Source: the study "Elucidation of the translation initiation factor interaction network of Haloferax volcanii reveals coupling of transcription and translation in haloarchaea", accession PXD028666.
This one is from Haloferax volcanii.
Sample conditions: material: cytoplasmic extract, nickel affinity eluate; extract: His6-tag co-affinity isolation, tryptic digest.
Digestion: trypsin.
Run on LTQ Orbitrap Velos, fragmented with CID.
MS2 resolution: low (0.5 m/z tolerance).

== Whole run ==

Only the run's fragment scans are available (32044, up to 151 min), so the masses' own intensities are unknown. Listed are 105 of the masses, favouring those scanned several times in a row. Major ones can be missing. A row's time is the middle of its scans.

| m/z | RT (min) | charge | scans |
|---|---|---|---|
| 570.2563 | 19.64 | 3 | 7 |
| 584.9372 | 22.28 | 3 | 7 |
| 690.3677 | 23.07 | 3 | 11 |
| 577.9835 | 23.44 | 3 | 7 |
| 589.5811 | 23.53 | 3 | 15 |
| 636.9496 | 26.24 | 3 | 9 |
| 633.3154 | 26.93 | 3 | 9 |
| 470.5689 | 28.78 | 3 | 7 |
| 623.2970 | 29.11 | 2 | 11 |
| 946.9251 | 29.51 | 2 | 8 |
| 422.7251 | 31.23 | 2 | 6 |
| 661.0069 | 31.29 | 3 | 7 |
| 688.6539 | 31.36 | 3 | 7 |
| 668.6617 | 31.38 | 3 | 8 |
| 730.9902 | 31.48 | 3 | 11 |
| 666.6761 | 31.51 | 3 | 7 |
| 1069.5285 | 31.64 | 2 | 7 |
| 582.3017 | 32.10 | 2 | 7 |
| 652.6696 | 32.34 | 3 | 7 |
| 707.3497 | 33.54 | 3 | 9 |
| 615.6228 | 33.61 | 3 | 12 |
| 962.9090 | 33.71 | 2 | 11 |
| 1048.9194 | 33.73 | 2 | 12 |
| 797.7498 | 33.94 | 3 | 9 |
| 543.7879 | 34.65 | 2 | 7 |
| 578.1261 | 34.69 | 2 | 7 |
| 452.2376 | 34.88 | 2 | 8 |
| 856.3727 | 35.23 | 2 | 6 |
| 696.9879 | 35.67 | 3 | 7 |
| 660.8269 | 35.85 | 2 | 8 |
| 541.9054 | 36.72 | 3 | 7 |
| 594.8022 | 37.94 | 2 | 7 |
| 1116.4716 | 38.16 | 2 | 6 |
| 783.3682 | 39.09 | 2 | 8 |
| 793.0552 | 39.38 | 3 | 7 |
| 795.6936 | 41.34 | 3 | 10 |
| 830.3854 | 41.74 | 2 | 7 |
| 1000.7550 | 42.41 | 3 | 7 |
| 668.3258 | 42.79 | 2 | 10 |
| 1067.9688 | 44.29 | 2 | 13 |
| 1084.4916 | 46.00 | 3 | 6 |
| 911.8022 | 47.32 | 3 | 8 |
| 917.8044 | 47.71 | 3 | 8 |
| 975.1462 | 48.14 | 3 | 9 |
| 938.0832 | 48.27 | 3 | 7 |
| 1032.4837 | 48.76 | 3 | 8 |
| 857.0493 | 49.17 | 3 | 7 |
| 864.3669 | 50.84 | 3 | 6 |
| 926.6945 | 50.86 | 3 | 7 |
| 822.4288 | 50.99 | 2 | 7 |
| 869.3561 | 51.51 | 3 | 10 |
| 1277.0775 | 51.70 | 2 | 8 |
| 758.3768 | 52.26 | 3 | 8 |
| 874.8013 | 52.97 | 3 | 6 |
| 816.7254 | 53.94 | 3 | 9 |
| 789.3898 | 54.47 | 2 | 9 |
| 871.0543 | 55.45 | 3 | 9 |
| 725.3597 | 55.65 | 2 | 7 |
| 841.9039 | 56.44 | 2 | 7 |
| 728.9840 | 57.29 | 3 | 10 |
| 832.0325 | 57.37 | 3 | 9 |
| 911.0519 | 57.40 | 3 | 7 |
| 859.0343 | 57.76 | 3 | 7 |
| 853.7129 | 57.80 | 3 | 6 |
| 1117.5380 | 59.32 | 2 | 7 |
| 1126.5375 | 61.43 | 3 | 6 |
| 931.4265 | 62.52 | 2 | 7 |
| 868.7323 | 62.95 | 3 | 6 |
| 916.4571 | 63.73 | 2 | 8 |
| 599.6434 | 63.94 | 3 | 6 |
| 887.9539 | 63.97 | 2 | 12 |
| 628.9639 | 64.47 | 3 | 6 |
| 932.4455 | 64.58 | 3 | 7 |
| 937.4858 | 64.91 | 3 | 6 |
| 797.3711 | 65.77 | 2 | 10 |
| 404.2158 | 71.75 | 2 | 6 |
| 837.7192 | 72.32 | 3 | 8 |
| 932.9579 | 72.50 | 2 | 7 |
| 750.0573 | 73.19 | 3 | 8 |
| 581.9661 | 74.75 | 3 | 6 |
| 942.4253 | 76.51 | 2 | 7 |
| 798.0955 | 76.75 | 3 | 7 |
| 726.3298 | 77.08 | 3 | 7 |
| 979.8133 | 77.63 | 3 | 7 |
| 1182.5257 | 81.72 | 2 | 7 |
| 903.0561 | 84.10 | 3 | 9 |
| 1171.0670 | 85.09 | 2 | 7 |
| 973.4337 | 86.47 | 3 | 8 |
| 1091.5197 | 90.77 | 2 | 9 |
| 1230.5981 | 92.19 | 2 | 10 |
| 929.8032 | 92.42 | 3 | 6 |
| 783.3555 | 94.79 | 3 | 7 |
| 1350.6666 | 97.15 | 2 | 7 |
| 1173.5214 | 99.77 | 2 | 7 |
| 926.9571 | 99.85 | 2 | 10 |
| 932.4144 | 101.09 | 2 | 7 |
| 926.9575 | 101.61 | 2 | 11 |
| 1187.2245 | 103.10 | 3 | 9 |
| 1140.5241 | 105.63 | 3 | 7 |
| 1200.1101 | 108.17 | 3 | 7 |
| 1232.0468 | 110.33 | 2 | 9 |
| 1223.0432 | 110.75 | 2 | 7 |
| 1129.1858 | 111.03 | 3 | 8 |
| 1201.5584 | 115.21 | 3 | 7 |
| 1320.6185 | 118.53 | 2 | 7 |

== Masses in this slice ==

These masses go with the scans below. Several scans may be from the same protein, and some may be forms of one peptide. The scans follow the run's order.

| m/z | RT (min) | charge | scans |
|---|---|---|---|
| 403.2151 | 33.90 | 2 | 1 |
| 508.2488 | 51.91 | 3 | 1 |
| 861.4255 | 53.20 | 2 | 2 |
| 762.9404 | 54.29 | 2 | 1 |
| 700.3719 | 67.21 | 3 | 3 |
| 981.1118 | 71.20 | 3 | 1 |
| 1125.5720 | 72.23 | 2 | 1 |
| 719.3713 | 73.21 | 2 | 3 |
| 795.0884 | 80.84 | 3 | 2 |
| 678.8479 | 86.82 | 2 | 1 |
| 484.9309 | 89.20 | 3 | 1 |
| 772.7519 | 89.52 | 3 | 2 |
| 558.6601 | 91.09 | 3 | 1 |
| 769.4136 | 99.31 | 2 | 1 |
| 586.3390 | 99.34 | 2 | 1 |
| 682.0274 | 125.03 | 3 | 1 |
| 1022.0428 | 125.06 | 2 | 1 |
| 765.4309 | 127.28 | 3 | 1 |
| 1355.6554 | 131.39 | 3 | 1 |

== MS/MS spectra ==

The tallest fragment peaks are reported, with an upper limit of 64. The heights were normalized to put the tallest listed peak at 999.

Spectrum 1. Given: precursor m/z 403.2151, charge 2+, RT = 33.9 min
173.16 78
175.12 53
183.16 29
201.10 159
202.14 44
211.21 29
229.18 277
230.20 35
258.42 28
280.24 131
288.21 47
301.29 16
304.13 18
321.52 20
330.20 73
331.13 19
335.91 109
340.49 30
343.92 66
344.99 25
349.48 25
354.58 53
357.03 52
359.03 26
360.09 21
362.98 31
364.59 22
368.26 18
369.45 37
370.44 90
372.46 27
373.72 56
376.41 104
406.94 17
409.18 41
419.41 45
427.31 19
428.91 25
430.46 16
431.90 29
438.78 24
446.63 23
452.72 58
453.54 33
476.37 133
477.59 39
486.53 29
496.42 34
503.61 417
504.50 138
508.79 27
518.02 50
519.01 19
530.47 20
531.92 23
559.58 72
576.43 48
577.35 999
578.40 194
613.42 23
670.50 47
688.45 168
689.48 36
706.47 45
Rank 1: VETGMLR
Estimated probability: 99%
Source protein: Elongation factor 1-alpha (tef1a2, D4GWR0)
Labelled peaks: 175.12 -> y1 | 201.10 -> a2 | 211.21 -> b2-H2O | 229.18 -> b2 | 280.24 -> y5-H2O^2 | 288.21 -> y2 | 330.20 -> b3 | 419.41 -> y3 | 476.37 -> y4 | 577.35 -> y5 | 578.40 -> y5 M+1 | 613.42 -> b6-H2O | 688.45 -> y6-H2O | 689.48 -> y6-H2O M+1 | 706.47 -> y6

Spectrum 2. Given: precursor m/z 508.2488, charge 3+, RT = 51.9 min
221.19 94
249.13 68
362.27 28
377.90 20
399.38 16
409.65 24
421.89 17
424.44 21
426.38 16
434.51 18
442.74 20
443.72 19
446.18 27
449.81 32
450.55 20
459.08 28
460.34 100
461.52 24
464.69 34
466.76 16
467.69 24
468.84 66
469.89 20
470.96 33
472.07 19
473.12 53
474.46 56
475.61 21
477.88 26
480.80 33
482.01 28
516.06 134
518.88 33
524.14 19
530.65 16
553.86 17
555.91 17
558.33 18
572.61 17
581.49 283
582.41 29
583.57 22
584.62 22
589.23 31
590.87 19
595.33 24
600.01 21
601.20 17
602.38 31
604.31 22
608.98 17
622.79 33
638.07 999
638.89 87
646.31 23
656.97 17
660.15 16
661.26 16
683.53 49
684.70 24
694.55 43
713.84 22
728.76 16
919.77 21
Rank 1: TFIMPTQDERER
Estimated probability: 99%
Source protein: Amidophosphoribosyltransferase (purF, A0A8T5BWW9)
Labelled peaks: 221.19 -> a2 | 249.13 -> b2 | 362.27 -> b3 | 460.34 -> y3 | 461.52 -> y3 M+1 | 516.06 -> y8^2 | 581.49 -> y9^2 | 589.23 -> y4 | 638.07 -> y10^2

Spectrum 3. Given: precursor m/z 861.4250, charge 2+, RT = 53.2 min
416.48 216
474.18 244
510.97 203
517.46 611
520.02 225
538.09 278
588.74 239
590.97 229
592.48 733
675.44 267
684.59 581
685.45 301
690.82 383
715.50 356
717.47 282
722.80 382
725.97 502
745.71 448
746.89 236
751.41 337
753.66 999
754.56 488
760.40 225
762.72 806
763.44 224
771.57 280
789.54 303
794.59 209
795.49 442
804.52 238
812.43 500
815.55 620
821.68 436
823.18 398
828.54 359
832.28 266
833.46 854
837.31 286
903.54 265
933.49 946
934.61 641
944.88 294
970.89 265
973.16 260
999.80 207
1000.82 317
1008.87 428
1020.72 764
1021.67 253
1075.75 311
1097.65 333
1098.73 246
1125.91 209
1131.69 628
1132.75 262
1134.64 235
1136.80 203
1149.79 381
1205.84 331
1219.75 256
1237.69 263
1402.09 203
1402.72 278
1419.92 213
Rank 1: VVWTSESGSNSATLQR
Estimated probability: 99%
Source protein: Type IV pilin (G3A49_06215, A0A6C0UT71)
Labelled peaks: 416.48 -> y3 | 510.97 -> y10^2 | 517.46 -> y4 | 675.44 -> y6 | 762.72 -> y14^2 | 771.57 -> b7-H2O or y7-H2O | 789.54 -> y7 or b7 | 828.54 -> b8-H2O | 933.49 -> y9 or b9 | 1020.72 -> y10 | 1021.67 -> y10 M+1 | 1134.64 -> b11 | 1149.79 -> y11 | 1205.84 -> b12 | 1219.75 -> y12-NH3 | 1402.72 -> b14-NH3 | 1419.92 -> b14

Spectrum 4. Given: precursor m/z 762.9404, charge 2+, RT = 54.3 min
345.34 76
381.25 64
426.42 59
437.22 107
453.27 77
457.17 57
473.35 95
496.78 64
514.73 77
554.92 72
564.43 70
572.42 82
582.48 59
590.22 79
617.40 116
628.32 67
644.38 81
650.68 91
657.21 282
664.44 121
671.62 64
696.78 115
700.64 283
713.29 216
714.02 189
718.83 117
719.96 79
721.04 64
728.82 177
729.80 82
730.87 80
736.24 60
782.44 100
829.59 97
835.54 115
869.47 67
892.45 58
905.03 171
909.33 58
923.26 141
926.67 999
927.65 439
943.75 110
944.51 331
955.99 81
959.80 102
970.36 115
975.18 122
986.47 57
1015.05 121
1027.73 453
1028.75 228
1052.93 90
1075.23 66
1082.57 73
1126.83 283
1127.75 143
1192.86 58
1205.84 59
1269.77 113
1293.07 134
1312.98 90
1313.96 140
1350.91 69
Rank 1: VLGEVTPEKVQVAR
Estimated probability: 99%
Source protein: GMP synthase [glutamine-hydrolyzing] subunit B (guaA, A0A558GBI9)
Labelled peaks: 345.34 -> y3 | 381.25 -> b4-H2O | 473.35 -> y4 | 572.42 -> y5 | 657.21 -> y12^2 | 700.64 -> y6 | 829.59 -> y7 | 926.67 -> y8 | 927.65 -> y8 M+1 | 1027.73 -> y9 | 1028.75 -> y9 M+1 | 1126.83 -> y10 | 1127.75 -> y10 M+1 | 1312.98 -> y12 | 1350.91 -> b13

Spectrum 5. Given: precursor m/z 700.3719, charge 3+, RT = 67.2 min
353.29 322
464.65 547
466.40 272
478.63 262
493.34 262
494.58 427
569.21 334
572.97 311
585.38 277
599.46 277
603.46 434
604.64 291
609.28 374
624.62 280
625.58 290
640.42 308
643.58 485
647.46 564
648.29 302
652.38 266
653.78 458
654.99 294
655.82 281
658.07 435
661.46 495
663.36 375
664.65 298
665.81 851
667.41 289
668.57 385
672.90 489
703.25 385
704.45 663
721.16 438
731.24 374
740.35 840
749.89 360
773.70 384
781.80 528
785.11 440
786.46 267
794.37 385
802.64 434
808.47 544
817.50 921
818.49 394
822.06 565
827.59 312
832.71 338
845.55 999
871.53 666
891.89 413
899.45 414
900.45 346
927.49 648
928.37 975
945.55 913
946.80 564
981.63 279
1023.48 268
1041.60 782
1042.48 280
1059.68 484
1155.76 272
Rank 1: ALRDEQGTGILQITHYQR
Estimated probability: 99%
Source protein: ABC transporter ATP-binding protein (JK351_14060, A0A8T5D2U0)
Labelled peaks: 466.40 -> y3 | 585.38 -> b5 | 603.46 -> y4 | 704.45 -> y5 | 817.50 -> y6 | 818.49 -> y6 M+1 | 871.53 -> b8 | 945.55 -> y7 | 1041.60 -> b10 | 1042.48 -> b10 M+1

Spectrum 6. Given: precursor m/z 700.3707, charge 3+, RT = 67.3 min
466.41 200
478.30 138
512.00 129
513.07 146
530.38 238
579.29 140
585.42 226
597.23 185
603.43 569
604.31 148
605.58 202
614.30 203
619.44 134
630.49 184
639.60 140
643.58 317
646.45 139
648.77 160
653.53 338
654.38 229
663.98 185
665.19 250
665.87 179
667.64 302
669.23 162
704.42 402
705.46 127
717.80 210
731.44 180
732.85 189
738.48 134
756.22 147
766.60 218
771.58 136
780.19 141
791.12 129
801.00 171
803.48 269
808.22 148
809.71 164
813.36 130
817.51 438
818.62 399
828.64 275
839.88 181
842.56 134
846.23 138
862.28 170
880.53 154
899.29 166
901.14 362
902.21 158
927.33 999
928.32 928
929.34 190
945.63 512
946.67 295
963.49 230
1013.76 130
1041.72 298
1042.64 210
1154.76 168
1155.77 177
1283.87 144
The same precursor as scan 5 and at about the same time. Shared peaks include scan 5's b5, y3, y4, y5, y6 and y7.
Rank 1: ALRDEQGTGILQITHYQR
Estimated probability: 99%
Source protein: ABC transporter ATP-binding protein (JK351_14060, A0A8T5D2U0)
Labelled peaks: 466.41 -> y3 | 585.42 -> b5 | 603.43 -> y4 | 604.31 -> y4 M+1 | 704.42 -> y5 | 705.46 -> y5 M+1 | 817.51 -> y6 | 899.29 -> b16^2 | 945.63 -> y7 | 946.67 -> y7 M+1 | 1154.76 -> b11

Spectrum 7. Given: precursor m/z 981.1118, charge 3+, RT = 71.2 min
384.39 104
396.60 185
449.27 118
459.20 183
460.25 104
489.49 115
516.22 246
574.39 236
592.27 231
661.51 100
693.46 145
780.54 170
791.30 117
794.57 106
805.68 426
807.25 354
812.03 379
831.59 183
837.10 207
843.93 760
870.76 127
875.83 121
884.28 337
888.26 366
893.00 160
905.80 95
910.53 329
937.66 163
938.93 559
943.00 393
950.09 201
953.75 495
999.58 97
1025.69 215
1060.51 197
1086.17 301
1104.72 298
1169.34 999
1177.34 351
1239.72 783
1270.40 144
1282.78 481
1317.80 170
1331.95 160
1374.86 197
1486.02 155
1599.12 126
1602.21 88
Rank 1: no reliable match

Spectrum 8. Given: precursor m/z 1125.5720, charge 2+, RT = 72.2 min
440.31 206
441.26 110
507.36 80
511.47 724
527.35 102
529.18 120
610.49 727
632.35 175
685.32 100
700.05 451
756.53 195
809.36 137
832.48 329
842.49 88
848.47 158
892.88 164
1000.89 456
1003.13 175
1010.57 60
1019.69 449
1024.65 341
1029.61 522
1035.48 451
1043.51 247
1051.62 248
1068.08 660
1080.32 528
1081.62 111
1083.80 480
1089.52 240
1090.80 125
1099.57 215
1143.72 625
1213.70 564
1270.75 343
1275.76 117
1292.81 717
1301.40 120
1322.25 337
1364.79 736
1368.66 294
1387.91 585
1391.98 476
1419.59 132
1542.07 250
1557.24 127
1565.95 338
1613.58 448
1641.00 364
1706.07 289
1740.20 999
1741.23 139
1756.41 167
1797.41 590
Rank 1: LASASDGETPTLRNQVVPSPNP
Estimated probability: 90%
Source protein: D-2-hydroxyacid dehydrogenase (JK351_05955, A0A8T5C9H2)
Labelled peaks: 511.47 -> y5 | 527.35 -> b6-H2O | 610.49 -> y6 | 832.48 -> b9 | 1090.80 -> y10-NH3 | 1143.72 -> b12 | 1641.00 -> b16 | 1706.07 -> y16

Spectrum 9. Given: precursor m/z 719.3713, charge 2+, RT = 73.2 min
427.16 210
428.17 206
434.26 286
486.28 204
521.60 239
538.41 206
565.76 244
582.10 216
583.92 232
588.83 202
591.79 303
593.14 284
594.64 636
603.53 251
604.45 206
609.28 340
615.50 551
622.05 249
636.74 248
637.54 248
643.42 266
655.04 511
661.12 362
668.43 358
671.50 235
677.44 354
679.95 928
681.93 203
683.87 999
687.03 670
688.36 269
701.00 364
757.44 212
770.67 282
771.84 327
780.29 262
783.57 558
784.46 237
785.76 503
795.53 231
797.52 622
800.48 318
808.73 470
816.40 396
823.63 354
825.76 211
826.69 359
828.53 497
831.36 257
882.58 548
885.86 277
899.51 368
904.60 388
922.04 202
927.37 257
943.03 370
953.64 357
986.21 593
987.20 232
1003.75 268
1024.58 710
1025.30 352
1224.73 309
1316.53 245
Rank 1: NVTVAAVDFSSTAR
Estimated probability: 99%
Source protein: Large ribosomal subunit protein eL18 (rpl18e, A0A558G9A3)
Labelled peaks: 434.26 -> y4 | 521.60 -> y5 | 538.41 -> b6-H2O | 668.43 -> y6 | 770.67 -> b8 | 783.57 -> y7 | 784.46 -> y7 M+1 | 882.58 -> y8 | 953.64 -> y9 | 1024.58 -> y10 | 1224.73 -> y12

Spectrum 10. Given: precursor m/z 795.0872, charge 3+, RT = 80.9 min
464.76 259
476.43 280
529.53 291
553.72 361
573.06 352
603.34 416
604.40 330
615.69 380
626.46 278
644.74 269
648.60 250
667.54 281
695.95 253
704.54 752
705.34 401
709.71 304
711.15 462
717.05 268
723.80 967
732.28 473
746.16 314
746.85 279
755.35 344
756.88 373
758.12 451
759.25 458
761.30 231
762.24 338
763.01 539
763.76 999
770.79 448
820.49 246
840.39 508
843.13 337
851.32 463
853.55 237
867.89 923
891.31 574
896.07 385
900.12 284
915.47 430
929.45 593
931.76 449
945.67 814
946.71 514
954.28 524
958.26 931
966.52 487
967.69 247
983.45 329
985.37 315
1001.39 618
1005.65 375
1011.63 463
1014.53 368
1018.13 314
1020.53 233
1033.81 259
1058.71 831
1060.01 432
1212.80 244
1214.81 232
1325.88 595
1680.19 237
Relative to scan 5, the neutral mass is about 284.15 Da heavier. Recurring here: that scan's y4, y5 and y7. Shifted by that mass: that scan's b10 to 1325.88 (b13 here).
Rank 1: GINALRDEQGTGILQITHYQR
Estimated probability: 90%
Source protein: ABC transporter ATP-binding protein (JK351_14060, A0A8T5D2U0)
Labelled peaks: 603.34 -> y4 | 704.54 -> y5 | 758.12 -> y13^2 | 891.31 -> b17^2 | 945.67 -> y7 | 946.71 -> y7 M+1 | 958.26 -> y16^2 | 1014.53 -> y17^2 | 1058.71 -> y8 | 1212.80 -> b12 | 1325.88 -> b13 | 1680.19 -> b16

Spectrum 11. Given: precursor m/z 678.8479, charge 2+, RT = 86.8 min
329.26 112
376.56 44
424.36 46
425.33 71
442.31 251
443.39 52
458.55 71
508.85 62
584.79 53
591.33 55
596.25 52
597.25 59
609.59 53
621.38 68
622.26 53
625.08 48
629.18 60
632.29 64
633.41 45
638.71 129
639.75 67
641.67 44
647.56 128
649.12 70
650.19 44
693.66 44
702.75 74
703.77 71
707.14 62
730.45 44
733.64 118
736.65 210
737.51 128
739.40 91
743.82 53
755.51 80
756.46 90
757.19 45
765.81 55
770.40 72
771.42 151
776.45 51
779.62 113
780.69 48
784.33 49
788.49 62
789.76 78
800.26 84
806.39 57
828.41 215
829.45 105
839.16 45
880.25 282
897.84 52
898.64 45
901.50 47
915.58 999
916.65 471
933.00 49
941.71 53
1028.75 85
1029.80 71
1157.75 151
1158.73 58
Rank 1: AQELPWDTLQR
Estimated probability: 99%
Source protein: GMP synthase [glutamine-hydrolyzing] subunit B (guaA, A0A558GBI9)
Labelled peaks: 329.26 -> b3 | 424.36 -> b4-H2O | 425.33 -> b4-NH3 | 442.31 -> b4 | 443.39 -> b4 M+1 | 915.58 -> y7 | 916.65 -> y7 M+1 | 1028.75 -> y8 | 1157.75 -> y9 | 1158.73 -> y9 M+1

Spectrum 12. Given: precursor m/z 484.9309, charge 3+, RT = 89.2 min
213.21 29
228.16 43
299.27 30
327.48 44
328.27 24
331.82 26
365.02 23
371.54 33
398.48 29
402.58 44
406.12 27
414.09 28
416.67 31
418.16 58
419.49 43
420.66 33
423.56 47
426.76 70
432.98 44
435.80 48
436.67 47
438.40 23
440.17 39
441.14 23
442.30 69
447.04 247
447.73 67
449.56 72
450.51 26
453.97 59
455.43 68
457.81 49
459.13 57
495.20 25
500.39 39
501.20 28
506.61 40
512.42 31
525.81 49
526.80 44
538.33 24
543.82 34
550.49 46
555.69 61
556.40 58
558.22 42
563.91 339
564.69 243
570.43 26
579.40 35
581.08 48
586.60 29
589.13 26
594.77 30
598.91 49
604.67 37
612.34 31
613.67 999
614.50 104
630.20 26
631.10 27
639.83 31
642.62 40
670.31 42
Rank 1: GGIVDTDALVSHLR
Estimated probability: 99%
Source protein: D-2-hydroxyacid dehydrogenase (JK351_05955, A0A8T5C9H2)
Labelled peaks: 228.16 -> b3 | 442.30 -> b5 | 447.04 -> y12^3 or y8-H2O^2 | 563.91 -> y10^2 | 613.67 -> y11^2

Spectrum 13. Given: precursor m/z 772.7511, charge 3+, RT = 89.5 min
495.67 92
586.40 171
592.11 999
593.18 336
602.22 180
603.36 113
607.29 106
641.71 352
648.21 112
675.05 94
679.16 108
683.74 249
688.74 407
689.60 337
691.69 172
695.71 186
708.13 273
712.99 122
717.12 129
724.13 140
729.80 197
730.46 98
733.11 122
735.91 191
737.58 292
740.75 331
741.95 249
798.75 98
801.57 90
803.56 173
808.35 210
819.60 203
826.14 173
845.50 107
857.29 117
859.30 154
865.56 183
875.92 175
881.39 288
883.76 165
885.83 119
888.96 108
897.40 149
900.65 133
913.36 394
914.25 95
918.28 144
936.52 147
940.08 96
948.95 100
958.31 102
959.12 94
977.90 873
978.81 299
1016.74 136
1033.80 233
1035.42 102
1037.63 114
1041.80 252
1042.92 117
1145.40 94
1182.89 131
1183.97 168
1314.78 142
Rank 1: YAQEDETVVVPGKVLGSGVLQK
Estimated probability: 99%
Source protein: Large ribosomal subunit protein eL18 (rpl18e, A0A558G9A3)
Labelled peaks: 592.11 -> y12^2 | 607.29 -> b5 | 641.71 -> y13^2 | 688.74 -> y7 or y20-H2O^3 | 740.75 -> y15^2 | 801.57 -> y8 | 900.65 -> y9 | 913.36 -> y18^2 | 936.52 -> b8 | 977.90 -> y19^2 | 1035.42 -> b9 | 1041.80 -> y20^2 | 1182.89 -> y12

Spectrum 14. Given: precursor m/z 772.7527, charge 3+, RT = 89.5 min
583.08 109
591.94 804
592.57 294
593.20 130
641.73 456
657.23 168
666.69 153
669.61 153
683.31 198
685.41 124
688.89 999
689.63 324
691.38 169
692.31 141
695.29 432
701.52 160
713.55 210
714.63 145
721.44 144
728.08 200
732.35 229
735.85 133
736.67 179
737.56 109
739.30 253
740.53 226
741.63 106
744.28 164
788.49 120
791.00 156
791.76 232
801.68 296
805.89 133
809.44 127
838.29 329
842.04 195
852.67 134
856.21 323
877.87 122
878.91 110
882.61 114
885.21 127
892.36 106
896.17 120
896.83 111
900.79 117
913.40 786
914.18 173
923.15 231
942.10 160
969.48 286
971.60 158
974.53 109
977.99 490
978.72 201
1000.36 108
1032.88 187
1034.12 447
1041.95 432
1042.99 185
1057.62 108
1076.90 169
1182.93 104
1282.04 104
Same precursor as scan 13 and at about the same time. Shared peaks include that scan's y8, y12^2, y13^2, y18^2, y19^2 and y20^2.
Rank 1: YAQEDETVVVPGKVLGSGVLQK
Estimated probability: 99%
Source protein: Large ribosomal subunit protein eL18 (rpl18e, A0A558G9A3)
Labelled peaks: 591.94 -> y12^2 | 641.73 -> y13^2 | 791.00 -> y16^2 | 801.68 -> y8 | 913.40 -> y18^2 | 977.99 -> y19^2 | 1041.95 -> y20^2

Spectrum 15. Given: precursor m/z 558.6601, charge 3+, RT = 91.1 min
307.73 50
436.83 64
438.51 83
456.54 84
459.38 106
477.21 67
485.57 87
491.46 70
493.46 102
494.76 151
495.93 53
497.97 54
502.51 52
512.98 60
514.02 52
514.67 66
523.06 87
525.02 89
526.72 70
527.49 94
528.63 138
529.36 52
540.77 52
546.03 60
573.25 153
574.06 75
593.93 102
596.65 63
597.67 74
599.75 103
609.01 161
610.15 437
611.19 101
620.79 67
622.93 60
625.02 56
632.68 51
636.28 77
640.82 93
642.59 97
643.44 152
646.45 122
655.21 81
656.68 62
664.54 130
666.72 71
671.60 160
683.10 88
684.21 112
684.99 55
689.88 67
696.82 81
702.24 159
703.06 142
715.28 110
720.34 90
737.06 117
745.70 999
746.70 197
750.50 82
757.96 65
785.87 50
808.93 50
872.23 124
Rank 1: ALSALPEHAILVNVAR
Estimated probability: 99%
Source protein: D-2-hydroxyacid dehydrogenase (JK351_05955, A0A8T5C9H2)
Labelled peaks: 459.38 -> y4 | 493.46 -> b10-H2O^2 | 502.51 -> b10^2 | 610.15 -> y11^2 | 671.60 -> y6 | 702.24 -> y13^2 | 715.28 -> b14^2 | 745.70 -> y14^2 | 750.50 -> b15^2

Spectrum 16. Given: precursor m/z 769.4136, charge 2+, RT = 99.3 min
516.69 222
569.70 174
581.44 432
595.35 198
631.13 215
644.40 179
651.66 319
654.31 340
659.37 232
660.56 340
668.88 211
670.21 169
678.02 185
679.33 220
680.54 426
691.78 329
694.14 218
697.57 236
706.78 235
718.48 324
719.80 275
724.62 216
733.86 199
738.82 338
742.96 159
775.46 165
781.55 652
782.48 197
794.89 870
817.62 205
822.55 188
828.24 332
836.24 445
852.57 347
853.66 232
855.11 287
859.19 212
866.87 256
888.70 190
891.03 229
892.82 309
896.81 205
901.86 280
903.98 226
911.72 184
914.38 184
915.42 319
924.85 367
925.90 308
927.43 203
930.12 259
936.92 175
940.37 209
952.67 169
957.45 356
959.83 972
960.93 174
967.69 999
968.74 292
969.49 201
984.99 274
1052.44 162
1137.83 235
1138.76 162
Rank 1: VTSLGLDATVTSFAR
Estimated probability: 99%
Source protein: 2-isopropylmalate synthase (FQA18_17845, A0A558FZP8)
Labelled peaks: 581.44 -> y5 | 680.54 -> y6 | 781.55 -> y7 | 782.48 -> y7 M+1 | 852.57 -> y8 | 853.66 -> y8 M+1 | 967.69 -> y9 | 968.74 -> y9 M+1 | 1137.83 -> y11 | 1138.76 -> y11 M+1

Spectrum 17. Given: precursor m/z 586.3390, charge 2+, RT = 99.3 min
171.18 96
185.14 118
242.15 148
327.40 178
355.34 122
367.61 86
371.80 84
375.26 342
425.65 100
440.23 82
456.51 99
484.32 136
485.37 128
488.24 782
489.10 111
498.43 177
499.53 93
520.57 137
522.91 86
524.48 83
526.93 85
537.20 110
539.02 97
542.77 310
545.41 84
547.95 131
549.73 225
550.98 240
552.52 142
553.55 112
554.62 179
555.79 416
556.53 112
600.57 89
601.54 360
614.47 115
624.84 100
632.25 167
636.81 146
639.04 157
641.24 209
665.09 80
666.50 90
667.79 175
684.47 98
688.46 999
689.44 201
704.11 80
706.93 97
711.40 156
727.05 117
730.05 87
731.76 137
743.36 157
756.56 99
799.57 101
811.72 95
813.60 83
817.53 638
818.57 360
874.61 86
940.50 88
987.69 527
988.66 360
Rank 1: ALGLESIIAER
Estimated probability: 99%
Source protein: GMP synthase [glutamine-hydrolyzing] subunit B (guaA, A0A558GBI9)
Labelled peaks: 185.14 -> b2 | 242.15 -> b3 | 355.34 -> b4 | 375.26 -> y3 | 484.32 -> b5 | 488.24 -> y4 | 489.10 -> y4 M+1 | 550.98 -> y10^2 | 601.54 -> y5 | 666.50 -> b7-H2O | 684.47 -> b7 | 688.46 -> y6 | 689.44 -> y6 M+1 | 817.53 -> y7 | 818.57 -> y7 M+1 | 987.69 -> y9 | 988.66 -> y9 M+1

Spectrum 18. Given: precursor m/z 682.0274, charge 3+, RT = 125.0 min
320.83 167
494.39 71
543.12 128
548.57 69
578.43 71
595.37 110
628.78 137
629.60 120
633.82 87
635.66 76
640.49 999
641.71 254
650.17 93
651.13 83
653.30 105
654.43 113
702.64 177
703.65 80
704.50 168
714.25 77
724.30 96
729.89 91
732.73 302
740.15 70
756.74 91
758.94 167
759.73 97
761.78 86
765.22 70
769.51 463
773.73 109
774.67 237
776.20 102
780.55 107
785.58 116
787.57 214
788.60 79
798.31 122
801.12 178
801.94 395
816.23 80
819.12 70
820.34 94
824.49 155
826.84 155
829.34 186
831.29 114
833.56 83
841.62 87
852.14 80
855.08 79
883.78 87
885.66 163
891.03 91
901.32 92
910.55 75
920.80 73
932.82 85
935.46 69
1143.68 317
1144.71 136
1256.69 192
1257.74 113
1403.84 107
Rank 1: VILGEDEEEELFPGVLVR isolated at M+1
Estimated probability: 90%
Source protein: Uncharacterized protein (FQA18_06210, A0A558GCJ5)
Labelled peaks: 320.83 -> y6^2 | 494.39 -> b5-H2O | 628.78 -> b11^2 | 635.66 -> y11-H2O^2 | 640.49 -> y6 | 702.64 -> b12^2 | 769.51 -> y7-H2O | 787.57 -> y7 | 788.60 -> y7 M+1 | 829.34 -> b15^2 | 831.29 -> y14^2 | 885.66 -> b16^2 or b8 | 935.46 -> b17^2 | 1143.68 -> b10 | 1144.71 -> b10 M+1 | 1256.69 -> b11 | 1257.74 -> b11 M+1 | 1403.84 -> b12

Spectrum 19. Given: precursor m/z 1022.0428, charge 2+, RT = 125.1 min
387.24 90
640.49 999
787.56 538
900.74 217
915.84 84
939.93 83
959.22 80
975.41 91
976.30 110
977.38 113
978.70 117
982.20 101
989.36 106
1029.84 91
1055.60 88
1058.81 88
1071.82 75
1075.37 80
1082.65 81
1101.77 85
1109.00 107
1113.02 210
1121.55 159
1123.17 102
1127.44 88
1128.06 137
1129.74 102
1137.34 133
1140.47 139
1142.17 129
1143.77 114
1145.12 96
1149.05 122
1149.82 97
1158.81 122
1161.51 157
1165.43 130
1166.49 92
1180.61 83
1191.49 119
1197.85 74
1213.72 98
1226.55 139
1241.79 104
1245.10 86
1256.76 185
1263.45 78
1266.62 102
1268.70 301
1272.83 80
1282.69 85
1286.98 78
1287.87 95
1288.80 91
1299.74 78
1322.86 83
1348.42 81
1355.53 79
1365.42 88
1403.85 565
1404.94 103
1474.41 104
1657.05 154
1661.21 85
Rank 1: VILGEDEEEELFPGVLVR
Estimated probability: 90%
Source protein: Uncharacterized protein (FQA18_06210, A0A558GCJ5)
Labelled peaks: 387.24 -> y3 | 640.49 -> y6 | 787.56 -> y7 | 900.74 -> y8 | 1029.84 -> y9 | 1143.77 -> b10 | 1158.81 -> y10 | 1256.76 -> b11 | 1287.87 -> y11 | 1288.80 -> y11 M+1 | 1403.85 -> b12 | 1404.94 -> b12 M+1 | 1657.05 -> b15 | 1661.21 -> y14

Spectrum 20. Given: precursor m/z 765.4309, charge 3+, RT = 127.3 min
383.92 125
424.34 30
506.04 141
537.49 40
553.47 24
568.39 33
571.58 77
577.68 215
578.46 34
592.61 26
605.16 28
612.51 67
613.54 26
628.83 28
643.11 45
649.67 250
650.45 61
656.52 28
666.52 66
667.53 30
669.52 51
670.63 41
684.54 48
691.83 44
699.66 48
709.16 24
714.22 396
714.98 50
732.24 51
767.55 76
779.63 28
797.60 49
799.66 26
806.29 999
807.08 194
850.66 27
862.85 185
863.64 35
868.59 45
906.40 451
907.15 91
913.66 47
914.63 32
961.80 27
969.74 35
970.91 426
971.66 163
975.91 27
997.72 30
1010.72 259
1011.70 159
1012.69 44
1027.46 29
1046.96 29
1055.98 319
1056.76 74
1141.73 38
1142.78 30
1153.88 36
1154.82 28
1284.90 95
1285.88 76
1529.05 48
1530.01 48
Rank 1: ALGLESIIAERMPFPGPGLAVR
Estimated probability: 99%
Source protein: GMP synthase [glutamine-hydrolyzing] subunit B (guaA, A0A558GBI9)
Labelled peaks: 383.92 -> y8^2 | 506.04 -> y10^2 | 553.47 -> b6-H2O | 577.68 -> b11^2 | 612.51 -> y6 | 613.54 -> y6 M+1 | 643.11 -> b12^2 | 649.67 -> y12^2 | 656.52 -> a7 | 666.52 -> b7-H2O | 667.53 -> b7-H2O M+1 | 669.52 -> y7 | 684.54 -> b7 | 714.22 -> y13^2 | 779.63 -> b8-H2O | 797.60 -> b8 | 806.29 -> y15^2 | 850.66 -> b9-H2O | 862.85 -> y16^2 | 868.59 -> b9 | 906.40 -> y17^2 | 913.66 -> y9 | 914.63 -> y9 M+1 | 970.91 -> y18^2 | 997.72 -> b10 | 1010.72 -> y10 | 1011.70 -> y10 M+1 | 1055.98 -> y20^2 | 1141.73 -> y11 | 1142.78 -> y11 M+1 | 1153.88 -> b11 | 1154.82 -> b11 M+1 | 1284.90 -> b12 | 1285.88 -> b12 M+1 | 1529.05 -> b14 | 1530.01 -> b14 M+1

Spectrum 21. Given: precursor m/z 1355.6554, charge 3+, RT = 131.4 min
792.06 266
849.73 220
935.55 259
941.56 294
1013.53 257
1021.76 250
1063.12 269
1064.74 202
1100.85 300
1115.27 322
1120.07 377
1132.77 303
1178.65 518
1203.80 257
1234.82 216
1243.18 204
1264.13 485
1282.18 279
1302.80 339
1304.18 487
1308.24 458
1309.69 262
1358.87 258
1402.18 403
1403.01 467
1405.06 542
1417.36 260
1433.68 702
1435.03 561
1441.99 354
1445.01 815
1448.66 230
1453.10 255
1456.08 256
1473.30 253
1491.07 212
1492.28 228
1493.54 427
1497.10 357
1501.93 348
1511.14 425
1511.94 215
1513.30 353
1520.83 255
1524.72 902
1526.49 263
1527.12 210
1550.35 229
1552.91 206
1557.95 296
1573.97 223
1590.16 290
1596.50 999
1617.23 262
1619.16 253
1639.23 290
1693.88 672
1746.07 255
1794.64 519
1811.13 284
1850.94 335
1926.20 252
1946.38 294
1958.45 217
Rank 1: none found

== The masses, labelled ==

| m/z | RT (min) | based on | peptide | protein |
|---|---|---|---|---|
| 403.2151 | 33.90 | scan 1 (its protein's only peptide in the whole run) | VETGMLR | tef1a2 (rests on one peptide) |
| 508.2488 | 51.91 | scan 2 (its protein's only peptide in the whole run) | TFIMPTQDERER | purF (rests on one peptide) |
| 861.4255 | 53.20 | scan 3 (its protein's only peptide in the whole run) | VVWTSESGSNSATLQR | Type IV pilin (A0A6C0UT71) (rests on one peptide) |
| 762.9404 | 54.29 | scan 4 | VLGEVTPEKVQVAR | guaA |
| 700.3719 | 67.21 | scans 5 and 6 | ALRDEQGTGILQITHYQR | ABC transporter ATP-binding protein (A0A8T5D2U0) |
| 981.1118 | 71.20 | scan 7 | unknown | - |
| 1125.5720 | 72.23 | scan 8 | LASASDGETPTLRNQVVPSPNP | D-2-hydroxyacid dehydrogenase (A0A8T5C9H2) |
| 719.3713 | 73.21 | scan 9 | NVTVAAVDFSSTAR | rpl18e |
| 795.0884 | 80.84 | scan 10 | GINALRDEQGTGILQITHYQR | ABC transporter ATP-binding protein (A0A8T5D2U0) |
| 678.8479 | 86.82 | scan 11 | AQELPWDTLQR | guaA |
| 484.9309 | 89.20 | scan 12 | GGIVDTDALVSHLR | D-2-hydroxyacid dehydrogenase (A0A8T5C9H2) |
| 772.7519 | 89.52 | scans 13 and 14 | YAQEDETVVVPGKVLGSGVLQK | rpl18e |
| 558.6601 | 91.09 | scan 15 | ALSALPEHAILVNVAR | D-2-hydroxyacid dehydrogenase (A0A8T5C9H2) |
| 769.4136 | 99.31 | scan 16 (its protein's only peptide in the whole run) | VTSLGLDATVTSFAR | 2-isopropylmalate synthase (A0A558FZP8) (rests on one peptide) |
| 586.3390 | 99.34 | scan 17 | ALGLESIIAER | guaA |
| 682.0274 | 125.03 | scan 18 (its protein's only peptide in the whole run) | VILGEDEEEELFPGVLVR isolated at M+1 | Uncharacterized protein (A0A558GCJ5) (rests on one peptide) |
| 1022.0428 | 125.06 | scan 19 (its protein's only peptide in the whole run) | VILGEDEEEELFPGVLVR | Uncharacterized protein (A0A558GCJ5) (rests on one peptide) |
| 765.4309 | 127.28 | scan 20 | ALGLESIIAERMPFPGPGLAVR | guaA |
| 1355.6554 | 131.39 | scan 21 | unknown | - |

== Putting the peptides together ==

- Scans 4, 11, 17 and 20: 4 peptides of GMP synthase [glutamine-hydrolyzing] subunit B (guaA, A0A558GBI9). These scans cover residues 175-210 and 265-275 of its 305 residues.
- Scans 5, 6 and 10: 2 peptides of ABC transporter ATP-binding protein (JK351_14060, A0A8T5D2U0). These scans cover residues 235-255 of its 301 residues.
- Scans 8, 12 and 15: 3 peptides of D-2-hydroxyacid dehydrogenase (JK351_05955, A0A8T5C9H2). These scans cover residues 217-246 and 303-324 of its 324 residues.
- Scans 9, 13 and 14: 2 peptides of Large ribosomal subunit protein eL18 (rpl18e, A0A558G9A3). These scans cover residues 52-87 of its 116 residues.